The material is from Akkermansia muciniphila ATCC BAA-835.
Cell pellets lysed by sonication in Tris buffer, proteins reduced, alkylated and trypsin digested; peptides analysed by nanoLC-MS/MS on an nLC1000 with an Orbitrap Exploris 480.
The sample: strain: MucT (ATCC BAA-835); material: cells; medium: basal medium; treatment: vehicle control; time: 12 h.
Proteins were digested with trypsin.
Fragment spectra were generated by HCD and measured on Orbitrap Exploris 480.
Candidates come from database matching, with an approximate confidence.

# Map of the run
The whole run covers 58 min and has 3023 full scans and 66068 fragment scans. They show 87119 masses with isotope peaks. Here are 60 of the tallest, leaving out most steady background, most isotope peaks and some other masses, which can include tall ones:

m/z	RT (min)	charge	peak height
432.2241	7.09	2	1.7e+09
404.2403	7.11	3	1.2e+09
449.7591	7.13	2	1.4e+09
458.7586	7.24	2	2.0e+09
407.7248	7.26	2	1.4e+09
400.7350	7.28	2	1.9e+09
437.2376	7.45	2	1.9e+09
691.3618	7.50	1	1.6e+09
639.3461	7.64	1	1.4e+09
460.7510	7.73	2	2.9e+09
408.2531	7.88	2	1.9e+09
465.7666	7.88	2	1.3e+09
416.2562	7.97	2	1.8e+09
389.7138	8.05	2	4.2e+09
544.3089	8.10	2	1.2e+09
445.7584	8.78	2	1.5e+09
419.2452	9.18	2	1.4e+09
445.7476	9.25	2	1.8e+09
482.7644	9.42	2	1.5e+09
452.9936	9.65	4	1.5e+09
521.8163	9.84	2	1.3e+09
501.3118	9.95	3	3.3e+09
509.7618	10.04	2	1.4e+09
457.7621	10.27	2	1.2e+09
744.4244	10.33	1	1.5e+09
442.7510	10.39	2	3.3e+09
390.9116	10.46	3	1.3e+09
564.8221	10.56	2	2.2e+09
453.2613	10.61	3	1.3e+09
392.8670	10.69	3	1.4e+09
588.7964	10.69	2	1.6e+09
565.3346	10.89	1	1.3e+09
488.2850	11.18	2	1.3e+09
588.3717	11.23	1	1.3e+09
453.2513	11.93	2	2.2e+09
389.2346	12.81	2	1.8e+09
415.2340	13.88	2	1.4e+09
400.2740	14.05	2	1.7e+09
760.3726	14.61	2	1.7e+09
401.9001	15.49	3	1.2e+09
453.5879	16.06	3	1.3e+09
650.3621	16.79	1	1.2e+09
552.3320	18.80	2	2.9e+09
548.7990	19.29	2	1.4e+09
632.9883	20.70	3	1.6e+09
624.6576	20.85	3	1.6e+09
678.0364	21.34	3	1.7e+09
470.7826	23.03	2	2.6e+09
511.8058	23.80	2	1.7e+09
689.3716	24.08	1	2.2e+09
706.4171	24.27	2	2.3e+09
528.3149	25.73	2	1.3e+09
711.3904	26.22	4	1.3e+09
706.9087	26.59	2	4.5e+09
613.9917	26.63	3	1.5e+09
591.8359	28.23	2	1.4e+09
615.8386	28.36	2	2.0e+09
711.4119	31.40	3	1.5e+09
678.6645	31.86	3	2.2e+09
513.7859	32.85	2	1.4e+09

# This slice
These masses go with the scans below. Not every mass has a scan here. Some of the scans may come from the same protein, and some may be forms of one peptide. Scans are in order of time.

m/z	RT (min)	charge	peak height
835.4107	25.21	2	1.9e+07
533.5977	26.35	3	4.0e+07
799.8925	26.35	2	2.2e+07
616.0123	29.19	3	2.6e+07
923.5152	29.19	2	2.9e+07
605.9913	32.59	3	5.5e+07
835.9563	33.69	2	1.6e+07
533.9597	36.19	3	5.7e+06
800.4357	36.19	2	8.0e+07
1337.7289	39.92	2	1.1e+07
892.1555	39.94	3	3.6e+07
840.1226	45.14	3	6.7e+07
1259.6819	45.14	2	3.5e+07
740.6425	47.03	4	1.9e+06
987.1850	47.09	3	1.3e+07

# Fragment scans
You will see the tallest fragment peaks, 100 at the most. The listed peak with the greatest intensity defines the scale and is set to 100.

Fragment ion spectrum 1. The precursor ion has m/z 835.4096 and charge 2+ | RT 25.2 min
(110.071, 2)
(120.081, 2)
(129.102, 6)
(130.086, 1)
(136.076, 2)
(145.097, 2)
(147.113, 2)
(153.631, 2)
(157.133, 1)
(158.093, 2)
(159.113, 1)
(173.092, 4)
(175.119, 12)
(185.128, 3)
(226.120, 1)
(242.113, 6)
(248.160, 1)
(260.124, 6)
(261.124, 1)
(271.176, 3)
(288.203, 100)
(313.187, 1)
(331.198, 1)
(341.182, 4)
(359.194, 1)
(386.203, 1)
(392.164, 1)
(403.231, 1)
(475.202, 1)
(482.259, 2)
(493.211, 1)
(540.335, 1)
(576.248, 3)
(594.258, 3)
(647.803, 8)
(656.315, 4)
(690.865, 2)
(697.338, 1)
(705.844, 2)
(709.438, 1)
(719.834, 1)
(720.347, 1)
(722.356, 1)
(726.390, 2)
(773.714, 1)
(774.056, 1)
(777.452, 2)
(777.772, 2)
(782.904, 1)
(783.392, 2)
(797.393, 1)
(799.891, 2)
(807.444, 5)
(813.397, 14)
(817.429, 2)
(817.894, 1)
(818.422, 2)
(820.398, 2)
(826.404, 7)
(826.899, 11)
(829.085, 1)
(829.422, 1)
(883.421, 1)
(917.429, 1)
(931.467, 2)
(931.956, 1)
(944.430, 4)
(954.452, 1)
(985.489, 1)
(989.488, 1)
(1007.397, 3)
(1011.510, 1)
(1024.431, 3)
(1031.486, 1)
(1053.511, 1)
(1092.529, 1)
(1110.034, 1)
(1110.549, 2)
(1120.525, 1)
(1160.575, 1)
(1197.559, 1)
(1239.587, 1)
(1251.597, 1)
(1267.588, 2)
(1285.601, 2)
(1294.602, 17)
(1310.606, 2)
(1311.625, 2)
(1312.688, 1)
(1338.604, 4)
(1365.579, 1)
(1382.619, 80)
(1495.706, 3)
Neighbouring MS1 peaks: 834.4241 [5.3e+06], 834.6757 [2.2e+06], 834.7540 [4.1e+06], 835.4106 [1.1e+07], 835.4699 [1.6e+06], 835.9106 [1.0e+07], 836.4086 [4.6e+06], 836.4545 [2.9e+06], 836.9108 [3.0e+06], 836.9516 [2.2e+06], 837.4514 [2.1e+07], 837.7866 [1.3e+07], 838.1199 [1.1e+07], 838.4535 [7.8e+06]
Assignment: TASVPNRGC[Propionamide]YFDLR
Reliability: more likely than not
Protein: Alanine--glyoxylate transaminase (Amuc_0703, B2UQ05), if the peptide is right
Ion assignments: 120.081 = F immonium, 136.076 = Y immonium, 145.097 = a2, 158.093 = y1-NH3, 173.092 = b2, 175.119 = y1, 242.113 = b3-H2O, 260.124 = b3, 271.176 = y2-NH3, 288.203 = y2, 331.198 = a4, 341.182 = b4-H2O, 359.194 = b4, 386.203 = y3-NH3, 403.231 = y3, 647.803 = y10-NH3^2, 656.315 = y10^2, 697.338 = y11-NH3^2, 705.844 = y11^2, 726.390 = b7, 826.404 = precursor-H2O^2, 826.899 = precursor-NH3^2, 944.430 = y7, 1092.529 = a10, 1120.525 = b10, 1197.559 = y9-NH3, 1239.587 = a11, 1267.588 = b11, 1294.602 = y10-NH3, 1311.625 = y10, 1365.579 = b12-NH3, 1382.619 = b12, 1495.706 = b13

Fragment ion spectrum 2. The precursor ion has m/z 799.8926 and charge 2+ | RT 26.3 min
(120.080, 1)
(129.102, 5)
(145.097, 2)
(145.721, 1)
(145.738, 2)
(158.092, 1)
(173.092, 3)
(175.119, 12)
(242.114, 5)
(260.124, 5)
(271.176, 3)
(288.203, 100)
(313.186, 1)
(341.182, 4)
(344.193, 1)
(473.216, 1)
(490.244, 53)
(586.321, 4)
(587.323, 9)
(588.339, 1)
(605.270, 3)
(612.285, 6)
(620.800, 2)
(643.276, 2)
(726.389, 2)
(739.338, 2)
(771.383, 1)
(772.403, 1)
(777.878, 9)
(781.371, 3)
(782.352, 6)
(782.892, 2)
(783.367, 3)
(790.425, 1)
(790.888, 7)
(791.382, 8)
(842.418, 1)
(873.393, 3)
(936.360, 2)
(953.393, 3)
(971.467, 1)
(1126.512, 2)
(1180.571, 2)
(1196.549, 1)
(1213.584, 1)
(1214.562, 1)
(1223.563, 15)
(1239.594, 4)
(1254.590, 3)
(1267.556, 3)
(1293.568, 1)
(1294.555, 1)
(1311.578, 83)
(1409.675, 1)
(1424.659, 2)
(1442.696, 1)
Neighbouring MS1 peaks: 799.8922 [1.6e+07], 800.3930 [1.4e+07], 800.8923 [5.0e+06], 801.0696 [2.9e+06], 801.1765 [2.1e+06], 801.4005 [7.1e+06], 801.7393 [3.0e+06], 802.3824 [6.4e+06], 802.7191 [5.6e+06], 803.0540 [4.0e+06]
Assignment: TASVPNRGCYFDLR
Reliability: almost certain
Protein: Alanine--glyoxylate transaminase (Amuc_0703, B2UQ05)
Ion assignments: 120.080 = F immonium, 145.097 = a2, 158.092 = y1-NH3, 173.092 = b2, 175.119 = y1, 242.114 = b3-H2O, 260.124 = b3, 271.176 = y2-NH3, 288.203 = y2, 341.182 = b4-H2O, 612.285 = y10-NH3^2, 620.800 = y10^2, 726.389 = b7, 790.888 = precursor-H2O^2, 791.382 = precursor-NH3^2, 873.393 = y7, 1126.512 = y9-NH3, 1196.549 = b11, 1223.563 = y10-NH3, 1293.568 = b12-H2O, 1294.555 = b12-NH3, 1311.578 = b12, 1409.675 = y12-NH3, 1424.659 = b13

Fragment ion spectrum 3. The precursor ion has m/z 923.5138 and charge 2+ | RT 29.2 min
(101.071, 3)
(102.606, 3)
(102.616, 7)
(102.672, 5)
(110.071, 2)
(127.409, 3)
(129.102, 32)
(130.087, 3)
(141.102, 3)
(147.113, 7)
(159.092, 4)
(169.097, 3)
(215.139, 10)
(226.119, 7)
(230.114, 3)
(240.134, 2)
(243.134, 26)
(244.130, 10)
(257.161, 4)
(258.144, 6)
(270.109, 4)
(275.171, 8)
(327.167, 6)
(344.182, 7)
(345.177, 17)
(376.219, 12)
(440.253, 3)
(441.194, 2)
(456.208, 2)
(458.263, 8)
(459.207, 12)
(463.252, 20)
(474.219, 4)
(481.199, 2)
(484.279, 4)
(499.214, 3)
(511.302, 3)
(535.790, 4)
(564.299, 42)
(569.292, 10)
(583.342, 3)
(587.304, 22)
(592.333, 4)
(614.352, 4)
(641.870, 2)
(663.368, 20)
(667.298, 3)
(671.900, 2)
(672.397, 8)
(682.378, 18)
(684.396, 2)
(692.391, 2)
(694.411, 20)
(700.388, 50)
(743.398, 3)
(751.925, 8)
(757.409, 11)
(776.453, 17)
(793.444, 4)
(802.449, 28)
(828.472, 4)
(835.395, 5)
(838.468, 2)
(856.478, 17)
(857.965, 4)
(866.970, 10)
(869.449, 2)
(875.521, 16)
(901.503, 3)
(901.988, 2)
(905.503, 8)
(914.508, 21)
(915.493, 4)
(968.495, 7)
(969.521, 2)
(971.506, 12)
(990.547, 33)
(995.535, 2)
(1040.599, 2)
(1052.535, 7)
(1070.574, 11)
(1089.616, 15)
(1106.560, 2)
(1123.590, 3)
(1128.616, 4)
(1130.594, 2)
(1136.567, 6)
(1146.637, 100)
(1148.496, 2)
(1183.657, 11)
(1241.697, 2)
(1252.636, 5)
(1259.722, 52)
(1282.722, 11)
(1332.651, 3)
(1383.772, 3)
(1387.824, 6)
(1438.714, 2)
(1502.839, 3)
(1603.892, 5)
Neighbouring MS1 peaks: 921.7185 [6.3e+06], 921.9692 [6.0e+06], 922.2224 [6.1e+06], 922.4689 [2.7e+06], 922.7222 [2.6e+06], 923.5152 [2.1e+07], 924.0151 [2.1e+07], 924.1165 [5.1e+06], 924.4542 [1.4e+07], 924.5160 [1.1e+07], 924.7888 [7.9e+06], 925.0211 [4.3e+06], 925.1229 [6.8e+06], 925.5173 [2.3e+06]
Assignment: IETDKLGVDVLVTSTQK
Reliability: almost certain
Protein: Alanine--glyoxylate transaminase (Amuc_0703, B2UQ05)
Ion assignments: 101.071 = Q immonium, 129.102 = y1-H2O, 130.087 = y1-NH3, 147.113 = y1, 215.139 = a2, 230.114 = TQ internal, 243.134 = b2, 244.130 = DK internal, 257.161 = y2-H2O, 258.144 = y2-NH3, 275.171 = y2, 327.167 = TDK-H2O internal, 344.182 = b3, 345.177 = TDK internal, 376.219 = y3, 441.194 = b4-H2O, 458.263 = TDKL internal, 459.207 = b4, 463.252 = y4, 474.219 = ETDK internal, 535.790 = b10^2, 564.299 = y5, 569.292 = b5-H2O, 587.304 = b5, 592.333 = b11^2, 641.870 = b12^2, 663.368 = y6, 672.397 = a6, 682.378 = b6-H2O, 692.391 = b13^2, 694.411 = y13^2, 700.388 = b6, 751.925 = y14^2, 757.409 = b7, 776.453 = y7, 793.444 = y15-H2O^2, 802.449 = y15^2, 838.468 = b8-H2O, 856.478 = b8, 857.965 = y16-H2O^2, 866.970 = y16^2, 875.521 = y8, 914.508 = precursor-H2O^2, 971.506 = b9, 990.547 = y9, 1070.574 = b10, 1089.616 = y10, 1128.616 = y11-H2O, 1146.637 = y11, 1183.657 = b11, 1259.722 = y12, 1282.722 = b12, 1383.772 = b13, 1387.824 = y13, 1502.839 = y14, 1603.892 = y15

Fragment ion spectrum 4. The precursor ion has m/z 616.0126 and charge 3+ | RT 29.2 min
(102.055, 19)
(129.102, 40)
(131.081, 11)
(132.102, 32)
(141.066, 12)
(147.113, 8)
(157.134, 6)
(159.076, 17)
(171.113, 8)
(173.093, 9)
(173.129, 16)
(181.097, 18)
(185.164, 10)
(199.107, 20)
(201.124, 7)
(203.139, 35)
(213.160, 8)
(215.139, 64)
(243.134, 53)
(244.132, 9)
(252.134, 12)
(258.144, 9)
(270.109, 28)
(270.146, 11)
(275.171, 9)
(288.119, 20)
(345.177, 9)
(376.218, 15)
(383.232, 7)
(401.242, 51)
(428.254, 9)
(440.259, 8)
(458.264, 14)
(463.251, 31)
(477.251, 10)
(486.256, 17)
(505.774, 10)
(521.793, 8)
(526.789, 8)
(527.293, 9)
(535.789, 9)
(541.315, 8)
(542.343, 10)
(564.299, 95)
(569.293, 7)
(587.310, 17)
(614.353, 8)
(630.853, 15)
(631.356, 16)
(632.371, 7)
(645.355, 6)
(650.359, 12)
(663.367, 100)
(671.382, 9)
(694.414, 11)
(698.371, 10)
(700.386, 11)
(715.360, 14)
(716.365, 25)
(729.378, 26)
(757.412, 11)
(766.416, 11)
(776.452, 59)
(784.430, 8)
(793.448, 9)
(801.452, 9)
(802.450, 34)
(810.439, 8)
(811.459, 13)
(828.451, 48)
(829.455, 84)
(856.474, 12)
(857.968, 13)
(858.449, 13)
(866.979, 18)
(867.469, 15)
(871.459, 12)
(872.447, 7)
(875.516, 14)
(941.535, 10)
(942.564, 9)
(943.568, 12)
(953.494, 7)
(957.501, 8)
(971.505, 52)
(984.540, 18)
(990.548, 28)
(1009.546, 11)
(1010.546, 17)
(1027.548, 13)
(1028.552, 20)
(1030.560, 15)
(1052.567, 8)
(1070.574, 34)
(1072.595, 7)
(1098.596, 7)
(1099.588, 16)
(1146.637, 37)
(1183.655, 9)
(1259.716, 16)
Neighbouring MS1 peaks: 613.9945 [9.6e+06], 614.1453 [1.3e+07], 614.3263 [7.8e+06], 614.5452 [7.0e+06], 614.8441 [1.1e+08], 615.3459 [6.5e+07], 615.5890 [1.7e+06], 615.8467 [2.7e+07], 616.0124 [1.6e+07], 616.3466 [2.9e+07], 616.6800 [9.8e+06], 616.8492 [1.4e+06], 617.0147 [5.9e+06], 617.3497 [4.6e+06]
The same neutral mass as scan 3, in a different charge state and at about the same time. The peaks in common include that scan's y7, y8, y9, y11, y12, y13^2, y15^2 and y16^2.
Assignment: IETDKLGVDVLVTSTQK
Reliability: almost certain
Protein: Alanine--glyoxylate transaminase (Amuc_0703, B2UQ05)
Ion assignments: 102.055 = E immonium, 129.102 = y1-H2O, 147.113 = y1, 171.113 = LG internal, 173.129 = VT-CO internal, 185.164 = VL-CO internal, 201.124 = VT internal, 213.160 = VL internal, 215.139 = a2, 243.134 = b2, 258.144 = y2-NH3, 275.171 = y2, 345.177 = TDK internal, 376.218 = y3, 458.264 = TDKL internal, 463.251 = y4, 477.251 = b9-H2O^2, 486.256 = b9^2, 526.789 = b10-H2O^2, 527.293 = b10-H2O^2 13C, 535.789 = b10^2, 564.299 = y5, 569.293 = b5-H2O, 587.310 = b5, 645.355 = y6-H2O, 663.367 = y6, 694.414 = y13^2, 700.386 = b6, 757.412 = b7, 776.452 = y7, 793.448 = y15-H2O^2, 802.450 = y15^2, 856.474 = b8, 857.968 = y16-H2O^2, 858.449 = y16-NH3^2, 866.979 = y16^2, 875.516 = y8, 953.494 = b9-H2O, 971.505 = b9, 990.548 = y9, 1052.567 = b10-H2O, 1070.574 = b10, 1072.595 = y10-NH3, 1146.637 = y11, 1183.655 = b11, 1259.716 = y12
Looks chimeric with: ASELGKEIPTAL (2+, m/z 614.84): 132.102 = y1, 159.076 = b2, 203.139 = y2, 288.119 = b3, 401.242 = y4, 715.360 = b7, 828.451 = b8

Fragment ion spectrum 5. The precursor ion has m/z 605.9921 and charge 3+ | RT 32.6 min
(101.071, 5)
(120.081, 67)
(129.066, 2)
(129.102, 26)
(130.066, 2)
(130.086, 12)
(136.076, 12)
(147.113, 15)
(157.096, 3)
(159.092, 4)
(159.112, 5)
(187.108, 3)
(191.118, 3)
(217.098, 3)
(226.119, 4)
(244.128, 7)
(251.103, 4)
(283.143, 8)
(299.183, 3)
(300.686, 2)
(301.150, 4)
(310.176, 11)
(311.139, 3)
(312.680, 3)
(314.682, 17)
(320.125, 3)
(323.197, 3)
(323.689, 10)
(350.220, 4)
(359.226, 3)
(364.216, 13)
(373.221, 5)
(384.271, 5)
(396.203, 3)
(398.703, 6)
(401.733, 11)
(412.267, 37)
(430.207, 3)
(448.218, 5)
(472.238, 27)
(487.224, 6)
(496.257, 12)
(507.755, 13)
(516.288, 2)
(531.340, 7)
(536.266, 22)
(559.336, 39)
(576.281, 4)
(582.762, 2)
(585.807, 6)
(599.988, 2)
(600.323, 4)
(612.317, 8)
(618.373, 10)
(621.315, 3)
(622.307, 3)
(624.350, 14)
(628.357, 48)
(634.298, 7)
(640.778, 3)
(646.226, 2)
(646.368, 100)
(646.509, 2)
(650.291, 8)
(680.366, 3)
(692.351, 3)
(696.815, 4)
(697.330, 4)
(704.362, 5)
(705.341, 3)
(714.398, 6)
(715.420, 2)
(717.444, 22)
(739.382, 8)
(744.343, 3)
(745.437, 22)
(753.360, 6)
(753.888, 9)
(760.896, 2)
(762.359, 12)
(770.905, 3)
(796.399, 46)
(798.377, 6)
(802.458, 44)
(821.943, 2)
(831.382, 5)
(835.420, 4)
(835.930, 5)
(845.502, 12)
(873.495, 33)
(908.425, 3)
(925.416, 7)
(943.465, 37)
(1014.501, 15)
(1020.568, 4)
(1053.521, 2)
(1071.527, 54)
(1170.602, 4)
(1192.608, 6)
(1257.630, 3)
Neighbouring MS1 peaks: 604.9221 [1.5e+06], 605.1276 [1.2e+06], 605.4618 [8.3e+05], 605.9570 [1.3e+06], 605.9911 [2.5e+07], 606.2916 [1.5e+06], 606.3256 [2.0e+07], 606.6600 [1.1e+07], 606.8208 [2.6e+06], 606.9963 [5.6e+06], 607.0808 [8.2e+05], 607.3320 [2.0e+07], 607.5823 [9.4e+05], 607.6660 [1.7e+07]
Assignment: RAAIFSVGAFGDKWYK
Reliability: almost certain
Protein: Alanine--glyoxylate transaminase (Amuc_0703, B2UQ05)
Ion assignments: 101.071 = GA-CO internal, 120.081 = F immonium, 129.066 = GA internal, 129.102 = y1-H2O, 130.086 = y1-NH3, 136.076 = Y immonium, 147.113 = y1, 157.096 = VG internal, 159.092 = W immonium, 159.112 = SV-CO internal, 187.108 = SV internal, 244.128 = DK internal, 299.183 = b3, 301.150 = GDK internal, 310.176 = y2, 312.680 = y4^2, 314.682 = b6-H2O^2, 320.125 = FGD internal, 323.689 = b6^2, 364.216 = b7-H2O^2, 373.221 = b7^2, 384.271 = a4, 398.703 = y6^2, 401.733 = b8^2, 412.267 = b4, 430.207 = DKW internal, 448.218 = FGDK internal, 472.238 = y7^2, 496.257 = y3, 507.755 = y8^2, 531.340 = a5, 536.266 = y9^2, 559.336 = b5, 585.807 = y10^2, 599.988 = precursor-H2O^3, 600.323 = precursor-H2O^3 13C, 618.373 = a6, 624.350 = y4, 628.357 = b6-H2O, 646.368 = b6, 717.444 = a7, 739.382 = y5, 745.437 = b7, 796.399 = y6, 802.458 = b8, 845.502 = a9, 873.495 = b9, 943.465 = y7, 1014.501 = y8, 1020.568 = b10, 1053.521 = y9-H2O, 1071.527 = y9, 1170.602 = y10, 1192.608 = b12, 1257.630 = y11

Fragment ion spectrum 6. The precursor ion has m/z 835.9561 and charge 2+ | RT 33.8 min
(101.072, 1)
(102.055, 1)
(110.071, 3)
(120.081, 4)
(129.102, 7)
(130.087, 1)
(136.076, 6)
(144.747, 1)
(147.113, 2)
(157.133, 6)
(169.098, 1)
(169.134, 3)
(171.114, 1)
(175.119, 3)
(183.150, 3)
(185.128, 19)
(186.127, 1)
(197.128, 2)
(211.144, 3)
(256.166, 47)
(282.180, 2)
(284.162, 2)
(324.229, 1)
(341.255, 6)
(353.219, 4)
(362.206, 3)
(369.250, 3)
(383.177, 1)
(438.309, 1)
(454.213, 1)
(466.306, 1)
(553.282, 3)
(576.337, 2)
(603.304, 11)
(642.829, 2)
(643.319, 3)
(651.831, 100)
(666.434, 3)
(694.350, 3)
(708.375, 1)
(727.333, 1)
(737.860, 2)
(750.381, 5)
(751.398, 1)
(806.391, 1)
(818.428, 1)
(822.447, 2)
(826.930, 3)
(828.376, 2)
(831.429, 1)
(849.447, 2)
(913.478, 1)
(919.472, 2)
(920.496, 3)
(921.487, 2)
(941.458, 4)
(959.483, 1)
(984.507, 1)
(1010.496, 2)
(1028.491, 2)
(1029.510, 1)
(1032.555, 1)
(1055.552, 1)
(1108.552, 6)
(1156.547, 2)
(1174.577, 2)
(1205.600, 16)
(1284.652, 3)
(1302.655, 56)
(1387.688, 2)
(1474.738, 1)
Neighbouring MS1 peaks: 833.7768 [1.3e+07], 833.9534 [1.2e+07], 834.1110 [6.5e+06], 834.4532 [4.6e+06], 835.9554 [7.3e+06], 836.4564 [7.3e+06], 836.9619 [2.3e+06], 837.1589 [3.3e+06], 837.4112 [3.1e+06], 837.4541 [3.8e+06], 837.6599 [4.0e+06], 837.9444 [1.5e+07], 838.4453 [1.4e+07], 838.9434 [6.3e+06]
Assignment: ALALPPGMAVC[Propionamide]TLSQK
Reliability: highly likely
Protein: Alanine--glyoxylate transaminase (Amuc_0703, B2UQ05)
Ion assignments: 101.072 = Q immonium, 129.102 = y1-H2O, 130.087 = y1-NH3, 147.113 = y1, 157.133 = a2, 171.114 = AV internal, 183.150 = LP-CO internal, 185.128 = b2, 211.144 = LP internal, 256.166 = b3, 282.180 = ALP internal, 341.255 = a4, 362.206 = y3, 369.250 = b4, 383.177 = PPGM internal, 438.309 = a5, 454.213 = PPGMA internal, 466.306 = b5, 553.282 = PPGMAV internal, 576.337 = y5, 603.304 = y11^2, 642.829 = y12-H2O^2, 643.319 = y12-NH3^2, 651.831 = y12^2, 708.375 = y13^2, 750.381 = y6, 822.447 = b9, 831.429 = y7-H2O, 849.447 = y7, 920.496 = y8, 1108.552 = y10, 1205.600 = y11, 1284.652 = y12-H2O, 1302.655 = y12

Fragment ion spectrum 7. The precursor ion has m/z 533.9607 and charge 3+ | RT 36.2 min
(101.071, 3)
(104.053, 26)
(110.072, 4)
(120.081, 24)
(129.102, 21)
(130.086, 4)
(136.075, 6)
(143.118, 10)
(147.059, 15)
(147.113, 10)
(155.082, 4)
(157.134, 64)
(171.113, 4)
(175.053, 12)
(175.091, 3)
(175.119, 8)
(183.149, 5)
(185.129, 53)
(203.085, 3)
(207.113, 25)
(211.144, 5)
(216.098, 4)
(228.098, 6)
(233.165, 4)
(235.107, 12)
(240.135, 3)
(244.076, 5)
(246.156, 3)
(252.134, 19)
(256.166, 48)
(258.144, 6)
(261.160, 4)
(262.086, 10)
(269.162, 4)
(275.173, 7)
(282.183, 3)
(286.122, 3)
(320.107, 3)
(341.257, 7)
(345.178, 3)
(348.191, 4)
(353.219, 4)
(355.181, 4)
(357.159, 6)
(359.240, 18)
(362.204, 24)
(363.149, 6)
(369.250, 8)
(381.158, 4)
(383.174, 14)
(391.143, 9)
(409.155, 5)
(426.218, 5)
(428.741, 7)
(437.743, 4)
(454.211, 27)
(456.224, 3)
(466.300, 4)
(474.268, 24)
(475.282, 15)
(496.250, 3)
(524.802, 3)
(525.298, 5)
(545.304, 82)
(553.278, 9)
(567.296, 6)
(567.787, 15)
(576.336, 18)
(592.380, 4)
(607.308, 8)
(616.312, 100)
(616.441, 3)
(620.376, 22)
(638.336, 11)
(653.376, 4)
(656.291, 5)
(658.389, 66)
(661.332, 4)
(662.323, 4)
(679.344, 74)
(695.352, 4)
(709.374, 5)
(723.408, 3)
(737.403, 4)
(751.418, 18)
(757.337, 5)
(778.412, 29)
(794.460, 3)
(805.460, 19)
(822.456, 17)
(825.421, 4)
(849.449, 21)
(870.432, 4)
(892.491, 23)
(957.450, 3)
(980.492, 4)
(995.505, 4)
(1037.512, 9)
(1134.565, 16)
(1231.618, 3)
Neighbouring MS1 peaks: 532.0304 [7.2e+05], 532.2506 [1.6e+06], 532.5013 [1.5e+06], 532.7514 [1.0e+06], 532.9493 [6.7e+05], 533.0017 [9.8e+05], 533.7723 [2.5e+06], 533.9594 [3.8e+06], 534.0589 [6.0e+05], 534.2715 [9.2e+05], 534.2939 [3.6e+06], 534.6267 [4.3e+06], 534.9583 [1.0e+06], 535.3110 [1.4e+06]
Compared with scan 6, the neutral mass is about 71.04 Da lighter. Recurring here: that scan's b2, b3, b4, b5, b9, y1, y3 and y5. Moved by the same mass: scan 6's y6 to 679.344, y7 to 778.412, y8 to 849.449, y10 to 1037.512, y11 to 1134.565.
Assignment: ALALPPGMAVCTLSQK
Reliability: almost certain
Protein: Alanine--glyoxylate transaminase (Amuc_0703, B2UQ05)
Ion assignments: 101.071 = Q immonium, 104.053 = M immonium, 129.102 = y1-H2O, 130.086 = y1-NH3, 143.118 = AV-CO internal, 147.113 = y1, 155.082 = PG internal, 157.134 = a2, 171.113 = AV internal, 175.091 = MA-CO internal, 183.149 = LP-CO internal, 185.129 = b2, 203.085 = MA internal, 211.144 = LP internal, 216.098 = SQ internal, 252.134 = PPG internal, 256.166 = b3, 258.144 = y2-NH3, 275.173 = y2, 282.183 = ALP internal, 286.122 = PGM internal, 341.257 = a4, 345.178 = y3-NH3, 357.159 = PGMA internal, 362.204 = y3, 369.250 = b4, 383.174 = PPGM internal, 454.211 = PPGMA internal, 466.300 = b5, 553.278 = PPGMAV internal, 567.787 = y11^2, 576.336 = y5, 592.380 = a7, 607.308 = y12-H2O^2, 616.312 = y12^2, 620.376 = b7, 661.332 = y6-H2O, 662.323 = y6-NH3, 679.344 = y6, 751.418 = b8, 778.412 = y7, 794.460 = a9, 822.456 = b9, 849.449 = y8, 980.492 = y9, 1037.512 = y10, 1134.565 = y11, 1231.618 = y12
Looks chimeric with: ACSFLADLAR (2+, m/z 533.77): 175.053 = b2, 175.119 = y1, 246.156 = y2, 262.086 = b3, 359.240 = y3, 409.155 = b4, 474.268 = y4, 545.304 = y5, 658.389 = y6, 805.460 = y7, 892.491 = y8, 995.505 = y9

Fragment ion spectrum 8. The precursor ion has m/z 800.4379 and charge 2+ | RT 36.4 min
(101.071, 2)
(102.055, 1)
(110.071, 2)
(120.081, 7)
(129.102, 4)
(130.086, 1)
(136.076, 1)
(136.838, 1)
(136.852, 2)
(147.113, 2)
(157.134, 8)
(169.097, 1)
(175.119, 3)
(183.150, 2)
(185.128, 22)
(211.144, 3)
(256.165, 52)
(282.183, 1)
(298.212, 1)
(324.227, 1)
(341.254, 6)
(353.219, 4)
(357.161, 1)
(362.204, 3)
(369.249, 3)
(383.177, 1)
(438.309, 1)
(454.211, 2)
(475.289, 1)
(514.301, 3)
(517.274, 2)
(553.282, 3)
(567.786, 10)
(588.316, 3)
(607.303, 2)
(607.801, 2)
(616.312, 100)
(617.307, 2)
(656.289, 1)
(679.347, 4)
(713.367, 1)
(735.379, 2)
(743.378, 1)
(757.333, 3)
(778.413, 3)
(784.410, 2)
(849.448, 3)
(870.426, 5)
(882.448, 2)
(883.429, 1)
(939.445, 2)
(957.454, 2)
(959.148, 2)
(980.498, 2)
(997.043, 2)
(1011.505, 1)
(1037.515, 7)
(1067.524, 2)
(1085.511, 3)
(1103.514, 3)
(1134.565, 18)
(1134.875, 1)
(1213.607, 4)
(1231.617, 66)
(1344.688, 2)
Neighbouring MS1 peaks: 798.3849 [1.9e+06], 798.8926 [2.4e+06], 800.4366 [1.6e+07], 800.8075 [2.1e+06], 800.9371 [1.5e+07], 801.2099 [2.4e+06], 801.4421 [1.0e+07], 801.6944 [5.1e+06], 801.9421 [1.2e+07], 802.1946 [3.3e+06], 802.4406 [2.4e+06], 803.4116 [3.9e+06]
Same neutral mass as scan 7, in a different charge state and at about the same time. Shared peaks include that scan's y7, y8, y9, y10, y11, y11^2, y12 and y12^2.
Assignment: ALALPPGMAVCTLSQK
Reliability: almost certain
Protein: Alanine--glyoxylate transaminase (Amuc_0703, B2UQ05)
Ion assignments: 101.071 = Q immonium, 129.102 = y1-H2O, 130.086 = y1-NH3, 147.113 = y1, 157.134 = a2, 183.150 = LP-CO internal, 185.128 = b2, 211.144 = LP internal, 256.165 = b3, 282.183 = ALP internal, 298.212 = LAL internal, 341.254 = a4, 357.161 = PGMA internal, 362.204 = y3, 369.249 = b4, 383.177 = PPGM internal, 454.211 = PPGMA internal, 475.289 = y4, 553.282 = PPGMAV internal, 567.786 = y11^2, 607.303 = y12-H2O^2, 607.801 = y12-NH3^2, 616.312 = y12^2, 679.347 = y6, 778.413 = y7, 849.448 = y8, 980.498 = y9, 1037.515 = y10, 1134.565 = y11, 1213.607 = y12-H2O, 1231.617 = y12, 1344.688 = y13

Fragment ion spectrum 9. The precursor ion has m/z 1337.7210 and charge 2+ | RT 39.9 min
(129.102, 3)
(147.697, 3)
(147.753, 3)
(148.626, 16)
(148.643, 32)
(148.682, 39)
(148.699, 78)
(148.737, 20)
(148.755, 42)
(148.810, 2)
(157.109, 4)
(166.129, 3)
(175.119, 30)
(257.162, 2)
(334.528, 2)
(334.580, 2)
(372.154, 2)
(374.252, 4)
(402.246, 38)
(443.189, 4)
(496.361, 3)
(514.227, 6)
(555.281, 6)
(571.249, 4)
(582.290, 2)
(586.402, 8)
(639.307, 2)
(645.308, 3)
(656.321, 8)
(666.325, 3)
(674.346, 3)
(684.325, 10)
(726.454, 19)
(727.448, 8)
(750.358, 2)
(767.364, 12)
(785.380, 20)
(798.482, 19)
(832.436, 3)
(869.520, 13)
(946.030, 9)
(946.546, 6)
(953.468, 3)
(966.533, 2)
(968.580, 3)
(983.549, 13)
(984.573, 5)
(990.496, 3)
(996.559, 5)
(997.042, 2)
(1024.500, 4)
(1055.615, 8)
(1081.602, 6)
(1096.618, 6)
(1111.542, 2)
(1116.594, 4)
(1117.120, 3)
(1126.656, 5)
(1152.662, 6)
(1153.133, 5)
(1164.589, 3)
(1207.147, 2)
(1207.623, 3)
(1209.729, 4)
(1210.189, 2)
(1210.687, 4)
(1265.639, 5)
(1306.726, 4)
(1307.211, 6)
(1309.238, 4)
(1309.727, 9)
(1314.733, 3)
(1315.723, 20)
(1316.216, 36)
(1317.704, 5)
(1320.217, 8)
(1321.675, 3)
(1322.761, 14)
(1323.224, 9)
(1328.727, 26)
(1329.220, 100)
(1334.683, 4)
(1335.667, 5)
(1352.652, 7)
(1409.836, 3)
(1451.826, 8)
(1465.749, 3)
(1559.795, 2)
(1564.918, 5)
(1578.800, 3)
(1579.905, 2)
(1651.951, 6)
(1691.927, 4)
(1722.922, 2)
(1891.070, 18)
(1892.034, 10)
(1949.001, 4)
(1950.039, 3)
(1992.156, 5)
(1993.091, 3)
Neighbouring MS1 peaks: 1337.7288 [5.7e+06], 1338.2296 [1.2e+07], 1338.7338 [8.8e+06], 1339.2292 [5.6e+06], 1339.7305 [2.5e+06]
Assignment: RILLTEQEILLSTSSGTGLMEGAVR
Reliability: highly likely
Protein: Alanine--glyoxylate transaminase (Amuc_0703, B2UQ05)
Ion assignments: 157.109 = y1-H2O, 175.119 = y1, 257.162 = y2-NH3, 402.246 = y4, 496.361 = b4, 645.308 = y6-NH3, 726.454 = b6, 832.436 = y8, 966.533 = b8-NH3, 983.549 = b8, 990.496 = y10, 1096.618 = b9, 1164.589 = y12, 1209.729 = b10, 1265.639 = y13, 1328.727 = precursor-H2O^2, 1329.220 = precursor-NH3^2, 1352.652 = y14, 1409.836 = b12, 1465.749 = y15, 1578.800 = y16, 1579.905 = b14-H2O, 1691.927 = y17, 1949.001 = y19

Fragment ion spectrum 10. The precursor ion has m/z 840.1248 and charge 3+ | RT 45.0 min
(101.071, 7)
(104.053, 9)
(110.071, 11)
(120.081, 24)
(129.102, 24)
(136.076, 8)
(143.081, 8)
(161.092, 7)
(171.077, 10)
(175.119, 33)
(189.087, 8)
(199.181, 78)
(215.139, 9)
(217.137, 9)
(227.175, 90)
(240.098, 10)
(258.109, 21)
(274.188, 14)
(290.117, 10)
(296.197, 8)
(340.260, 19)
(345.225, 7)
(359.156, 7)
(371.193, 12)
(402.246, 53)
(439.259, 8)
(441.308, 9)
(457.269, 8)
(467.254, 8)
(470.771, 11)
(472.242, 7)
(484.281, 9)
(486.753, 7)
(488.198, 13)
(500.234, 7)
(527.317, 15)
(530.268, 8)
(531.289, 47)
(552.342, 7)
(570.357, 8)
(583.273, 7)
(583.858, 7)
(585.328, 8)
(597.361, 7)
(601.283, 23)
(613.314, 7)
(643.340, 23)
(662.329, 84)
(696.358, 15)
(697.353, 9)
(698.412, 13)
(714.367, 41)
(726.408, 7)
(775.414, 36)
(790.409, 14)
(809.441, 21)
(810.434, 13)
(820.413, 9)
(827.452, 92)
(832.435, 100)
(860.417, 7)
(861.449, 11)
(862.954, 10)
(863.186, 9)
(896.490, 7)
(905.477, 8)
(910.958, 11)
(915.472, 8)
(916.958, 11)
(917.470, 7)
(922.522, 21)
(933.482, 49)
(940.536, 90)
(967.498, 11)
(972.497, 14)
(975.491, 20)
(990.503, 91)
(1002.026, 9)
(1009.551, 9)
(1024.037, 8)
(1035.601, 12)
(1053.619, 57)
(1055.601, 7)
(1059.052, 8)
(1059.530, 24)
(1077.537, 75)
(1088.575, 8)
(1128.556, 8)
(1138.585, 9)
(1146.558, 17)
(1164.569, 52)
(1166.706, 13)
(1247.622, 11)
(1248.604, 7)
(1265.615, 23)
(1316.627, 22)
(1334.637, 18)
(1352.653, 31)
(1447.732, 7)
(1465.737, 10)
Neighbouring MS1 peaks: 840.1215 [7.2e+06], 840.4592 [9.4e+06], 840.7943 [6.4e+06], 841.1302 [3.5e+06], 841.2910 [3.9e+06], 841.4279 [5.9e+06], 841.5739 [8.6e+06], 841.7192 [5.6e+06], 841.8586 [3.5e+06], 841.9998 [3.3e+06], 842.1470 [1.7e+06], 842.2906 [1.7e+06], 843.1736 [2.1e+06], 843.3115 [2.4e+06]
Compared with scan 9, this peptide measures about 156.07 Da lighter. Recurring here: that scan's y1, y4, y8, y10, y12, y13, y14 and y15. Shifted by that mass: scan 9's b9 to 940.536 (b8 here).
Assignment: ILLTEQEILLSTSSGTGLMEGAVR
Reliability: almost certain
Protein: Alanine--glyoxylate transaminase (Amuc_0703, B2UQ05)
Ion assignments: 101.071 = Q immonium, 104.053 = M immonium, 161.092 = ST-CO internal, 171.077 = ST-H2O internal, 175.119 = y1, 189.087 = ST internal, 199.181 = a2, 215.139 = LT internal, 227.175 = b2, 240.098 = EQ-H2O internal, 258.109 = EQ internal, 274.188 = y2, 340.260 = b3, 345.225 = y3, 359.156 = TEQ internal, 371.193 = QEI internal, 402.246 = y4, 441.308 = b4, 457.269 = LLTE internal, 472.242 = LTEQ internal, 484.281 = QEIL internal, 486.753 = y10-H2O^2, 488.198 = TEQE internal, 500.234 = EQEI internal, 530.268 = y11-H2O^2, 531.289 = y5, 552.342 = b5-H2O, 662.329 = y6, 698.412 = b6, 775.414 = y7, 809.441 = b7-H2O, 827.452 = b7, 832.435 = y8, 915.472 = y9-H2O, 922.522 = b8-H2O, 933.482 = y9, 940.536 = b8, 972.497 = y10-H2O, 990.503 = y10, 1035.601 = b9-H2O, 1053.619 = b9, 1059.530 = y11-H2O, 1077.537 = y11, 1146.558 = y12-H2O, 1164.569 = y12, 1166.706 = b10, 1265.615 = y13, 1334.637 = y14-H2O, 1352.653 = y14, 1447.732 = y15-H2O, 1465.737 = y15
Looks chimeric with: SMALNPDRATLNFLNAFPEEIR (3+, m/z 840.43): 290.117 = b3, 643.340 = y5, 790.409 = y6, 861.449 = y7, 975.491 = y8, 1088.575 = y9

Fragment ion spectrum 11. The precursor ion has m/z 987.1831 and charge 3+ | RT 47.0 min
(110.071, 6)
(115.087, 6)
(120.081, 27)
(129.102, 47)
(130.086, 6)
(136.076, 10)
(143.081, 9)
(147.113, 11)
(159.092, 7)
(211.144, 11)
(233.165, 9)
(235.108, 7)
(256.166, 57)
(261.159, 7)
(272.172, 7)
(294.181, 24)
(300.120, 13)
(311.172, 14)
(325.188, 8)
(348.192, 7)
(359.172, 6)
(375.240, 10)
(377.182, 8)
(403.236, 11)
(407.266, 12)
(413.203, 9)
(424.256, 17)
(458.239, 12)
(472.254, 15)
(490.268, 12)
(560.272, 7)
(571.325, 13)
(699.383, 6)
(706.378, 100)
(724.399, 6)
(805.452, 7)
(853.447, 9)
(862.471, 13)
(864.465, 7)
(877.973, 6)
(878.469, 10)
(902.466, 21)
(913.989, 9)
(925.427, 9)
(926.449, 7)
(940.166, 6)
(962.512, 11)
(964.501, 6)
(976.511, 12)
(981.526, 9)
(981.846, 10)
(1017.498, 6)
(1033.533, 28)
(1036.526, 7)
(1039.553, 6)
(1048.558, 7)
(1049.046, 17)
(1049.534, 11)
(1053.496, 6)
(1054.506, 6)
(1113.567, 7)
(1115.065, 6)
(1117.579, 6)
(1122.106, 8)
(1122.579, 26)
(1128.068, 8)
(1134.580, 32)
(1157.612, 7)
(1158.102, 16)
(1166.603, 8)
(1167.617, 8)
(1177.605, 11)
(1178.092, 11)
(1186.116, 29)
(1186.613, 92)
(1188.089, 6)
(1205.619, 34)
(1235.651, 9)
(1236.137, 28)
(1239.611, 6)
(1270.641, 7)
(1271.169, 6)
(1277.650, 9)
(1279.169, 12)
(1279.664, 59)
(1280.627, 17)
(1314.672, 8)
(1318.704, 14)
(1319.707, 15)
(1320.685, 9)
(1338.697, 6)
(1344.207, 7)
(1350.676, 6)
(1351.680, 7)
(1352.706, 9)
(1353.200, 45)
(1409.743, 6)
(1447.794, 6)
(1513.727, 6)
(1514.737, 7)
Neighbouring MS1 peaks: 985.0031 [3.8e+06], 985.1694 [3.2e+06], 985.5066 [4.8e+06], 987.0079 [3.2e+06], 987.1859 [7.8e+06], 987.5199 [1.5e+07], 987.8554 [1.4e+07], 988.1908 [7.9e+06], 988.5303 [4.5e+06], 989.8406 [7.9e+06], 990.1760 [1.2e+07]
Assignment: AAIFSVGAFGDKWYKIATGNGVPSDIFK
Reliability: almost certain
Protein: Alanine--glyoxylate transaminase (Amuc_0703, B2UQ05)
Ion assignments: 115.087 = a2, 120.081 = F immonium, 129.102 = y1-H2O, 130.086 = y1-NH3, 136.076 = Y immonium, 143.081 = b2, 147.113 = y1, 159.092 = W immonium, 233.165 = IF-CO internal, 235.108 = FS internal, 256.166 = b3, 261.159 = IF internal, 294.181 = y2, 300.120 = PSD internal, 348.192 = IFS internal, 375.240 = a4, 403.236 = b4, 407.266 = y3, 413.203 = PSDI internal, 472.254 = b5-H2O, 490.268 = b5, 560.272 = PSDIF internal, 571.325 = b6-H2O, 699.383 = b8-H2O, 706.378 = y6, 805.452 = y7, 862.471 = y8, 864.465 = b9, 877.973 = b16^2, 878.469 = b16^2 13C, 962.512 = y17^2, 976.511 = y9, 981.526 = precursor-NH3^3, 1033.533 = y10, 1036.526 = b11, 1039.553 = y19-H2O^2, 1048.558 = y19^2, 1049.534 = b20^2, 1113.567 = y20-NH3^2, 1134.580 = y11, 1157.612 = y21^2, 1167.617 = b23-NH3^2, 1177.605 = y22-NH3^2, 1186.116 = y22^2, 1205.619 = y12, 1235.651 = y23^2, 1270.641 = y24-NH3^2, 1279.169 = y24^2, 1318.704 = y13, 1319.707 = y13 13C, 1350.676 = b13, 1351.680 = b13 13C, 1352.706 = y25^2, 1513.727 = b14, 1514.737 = b14 13C

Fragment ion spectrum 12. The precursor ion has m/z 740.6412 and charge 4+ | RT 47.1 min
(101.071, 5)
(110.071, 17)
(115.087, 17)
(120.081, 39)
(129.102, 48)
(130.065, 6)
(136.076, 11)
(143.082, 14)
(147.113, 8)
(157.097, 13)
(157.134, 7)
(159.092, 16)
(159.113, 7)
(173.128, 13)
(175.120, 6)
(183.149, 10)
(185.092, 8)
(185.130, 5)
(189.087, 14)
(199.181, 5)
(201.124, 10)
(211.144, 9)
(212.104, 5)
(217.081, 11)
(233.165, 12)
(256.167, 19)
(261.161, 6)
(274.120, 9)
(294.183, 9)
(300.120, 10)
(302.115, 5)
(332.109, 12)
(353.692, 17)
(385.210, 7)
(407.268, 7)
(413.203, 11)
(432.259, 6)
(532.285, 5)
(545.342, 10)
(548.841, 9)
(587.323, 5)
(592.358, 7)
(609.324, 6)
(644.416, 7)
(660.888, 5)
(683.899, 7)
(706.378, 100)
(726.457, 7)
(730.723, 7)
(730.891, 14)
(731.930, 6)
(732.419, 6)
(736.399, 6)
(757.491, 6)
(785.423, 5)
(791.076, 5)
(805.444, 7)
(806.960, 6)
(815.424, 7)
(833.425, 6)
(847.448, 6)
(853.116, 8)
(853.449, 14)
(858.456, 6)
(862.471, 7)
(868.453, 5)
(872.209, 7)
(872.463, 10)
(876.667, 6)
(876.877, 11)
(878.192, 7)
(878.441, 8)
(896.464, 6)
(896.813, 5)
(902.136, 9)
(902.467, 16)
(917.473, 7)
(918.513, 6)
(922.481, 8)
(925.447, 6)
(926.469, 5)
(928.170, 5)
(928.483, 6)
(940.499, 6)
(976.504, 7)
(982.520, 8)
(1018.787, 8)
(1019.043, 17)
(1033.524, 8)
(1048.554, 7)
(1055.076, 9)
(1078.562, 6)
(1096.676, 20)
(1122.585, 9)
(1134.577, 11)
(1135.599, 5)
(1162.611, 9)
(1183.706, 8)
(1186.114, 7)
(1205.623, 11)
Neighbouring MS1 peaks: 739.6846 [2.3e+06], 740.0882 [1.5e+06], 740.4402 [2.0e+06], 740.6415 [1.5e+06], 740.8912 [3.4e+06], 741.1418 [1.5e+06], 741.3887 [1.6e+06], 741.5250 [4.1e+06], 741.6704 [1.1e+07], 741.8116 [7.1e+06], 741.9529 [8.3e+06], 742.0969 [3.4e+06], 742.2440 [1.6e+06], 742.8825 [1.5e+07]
Same neutral mass as scan 11, at another charge and at about the same time. Recurring here: scan 11's y7, y8, y9, y10, y11, y12, y19^2 and y22^2.
Assignment: AAIFSVGAFGDKWYKIATGNGVPSDIFK
Reliability: almost certain
Protein: Alanine--glyoxylate transaminase (Amuc_0703, B2UQ05)
Ion assignments: 115.087 = a2, 120.081 = F immonium, 129.102 = y1-H2O, 136.076 = Y immonium, 143.082 = b2, 147.113 = y1, 159.092 = W immonium, 256.167 = b3, 294.183 = y2, 300.120 = PSD internal, 353.692 = y6^2, 407.268 = y3, 413.203 = PSDI internal, 609.324 = y5, 706.378 = y6, 791.076 = y22^3, 805.444 = y7, 853.116 = y24^3, 853.449 = y24^3 13C, 862.471 = y8, 902.136 = y25^3, 902.467 = y25^3 13C, 976.504 = y9, 1033.524 = y10, 1048.554 = y19^2, 1134.577 = y11, 1186.114 = y22^2, 1205.623 = y12

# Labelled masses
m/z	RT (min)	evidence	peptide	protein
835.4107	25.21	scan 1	TASVPNRGC[Propionamide]YFDLR (uncertain)	Alanine--glyoxylate transaminase (B2UQ05), if the peptide is right
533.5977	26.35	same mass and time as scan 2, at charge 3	TASVPNRGCYFDLR	Alanine--glyoxylate transaminase (B2UQ05)
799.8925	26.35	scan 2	TASVPNRGCYFDLR	Alanine--glyoxylate transaminase (B2UQ05)
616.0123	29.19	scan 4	IETDKLGVDVLVTSTQK	Alanine--glyoxylate transaminase (B2UQ05)
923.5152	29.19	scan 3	IETDKLGVDVLVTSTQK	Alanine--glyoxylate transaminase (B2UQ05)
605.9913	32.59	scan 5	RAAIFSVGAFGDKWYK	Alanine--glyoxylate transaminase (B2UQ05)
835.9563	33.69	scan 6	ALALPPGMAVC[Propionamide]TLSQK	Alanine--glyoxylate transaminase (B2UQ05)
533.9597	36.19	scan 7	ALALPPGMAVCTLSQK	Alanine--glyoxylate transaminase (B2UQ05)
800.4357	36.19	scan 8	ALALPPGMAVCTLSQK	Alanine--glyoxylate transaminase (B2UQ05)
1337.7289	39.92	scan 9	RILLTEQEILLSTSSGTGLMEGAVR	Alanine--glyoxylate transaminase (B2UQ05)
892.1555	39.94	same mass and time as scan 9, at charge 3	RILLTEQEILLSTSSGTGLMEGAVR	Alanine--glyoxylate transaminase (B2UQ05)
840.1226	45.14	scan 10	ILLTEQEILLSTSSGTGLMEGAVR	Alanine--glyoxylate transaminase (B2UQ05)
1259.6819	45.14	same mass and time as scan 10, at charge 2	ILLTEQEILLSTSSGTGLMEGAVR	Alanine--glyoxylate transaminase (B2UQ05)
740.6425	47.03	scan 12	AAIFSVGAFGDKWYKIATGNGVPSDIFK	Alanine--glyoxylate transaminase (B2UQ05)
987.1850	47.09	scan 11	AAIFSVGAFGDKWYKIATGNGVPSDIFK	Alanine--glyoxylate transaminase (B2UQ05)

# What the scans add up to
- Scans 2, 3, 4, 5, 6, 7, 8, 9, 10, 11 and 12: 7 peptides of Alanine--glyoxylate transaminase (Amuc_0703, B2UQ05). These scans cover residues 46-70, 76-104, 171-203 and 208-221 of its 357 residues. Scan 1 may belong here too.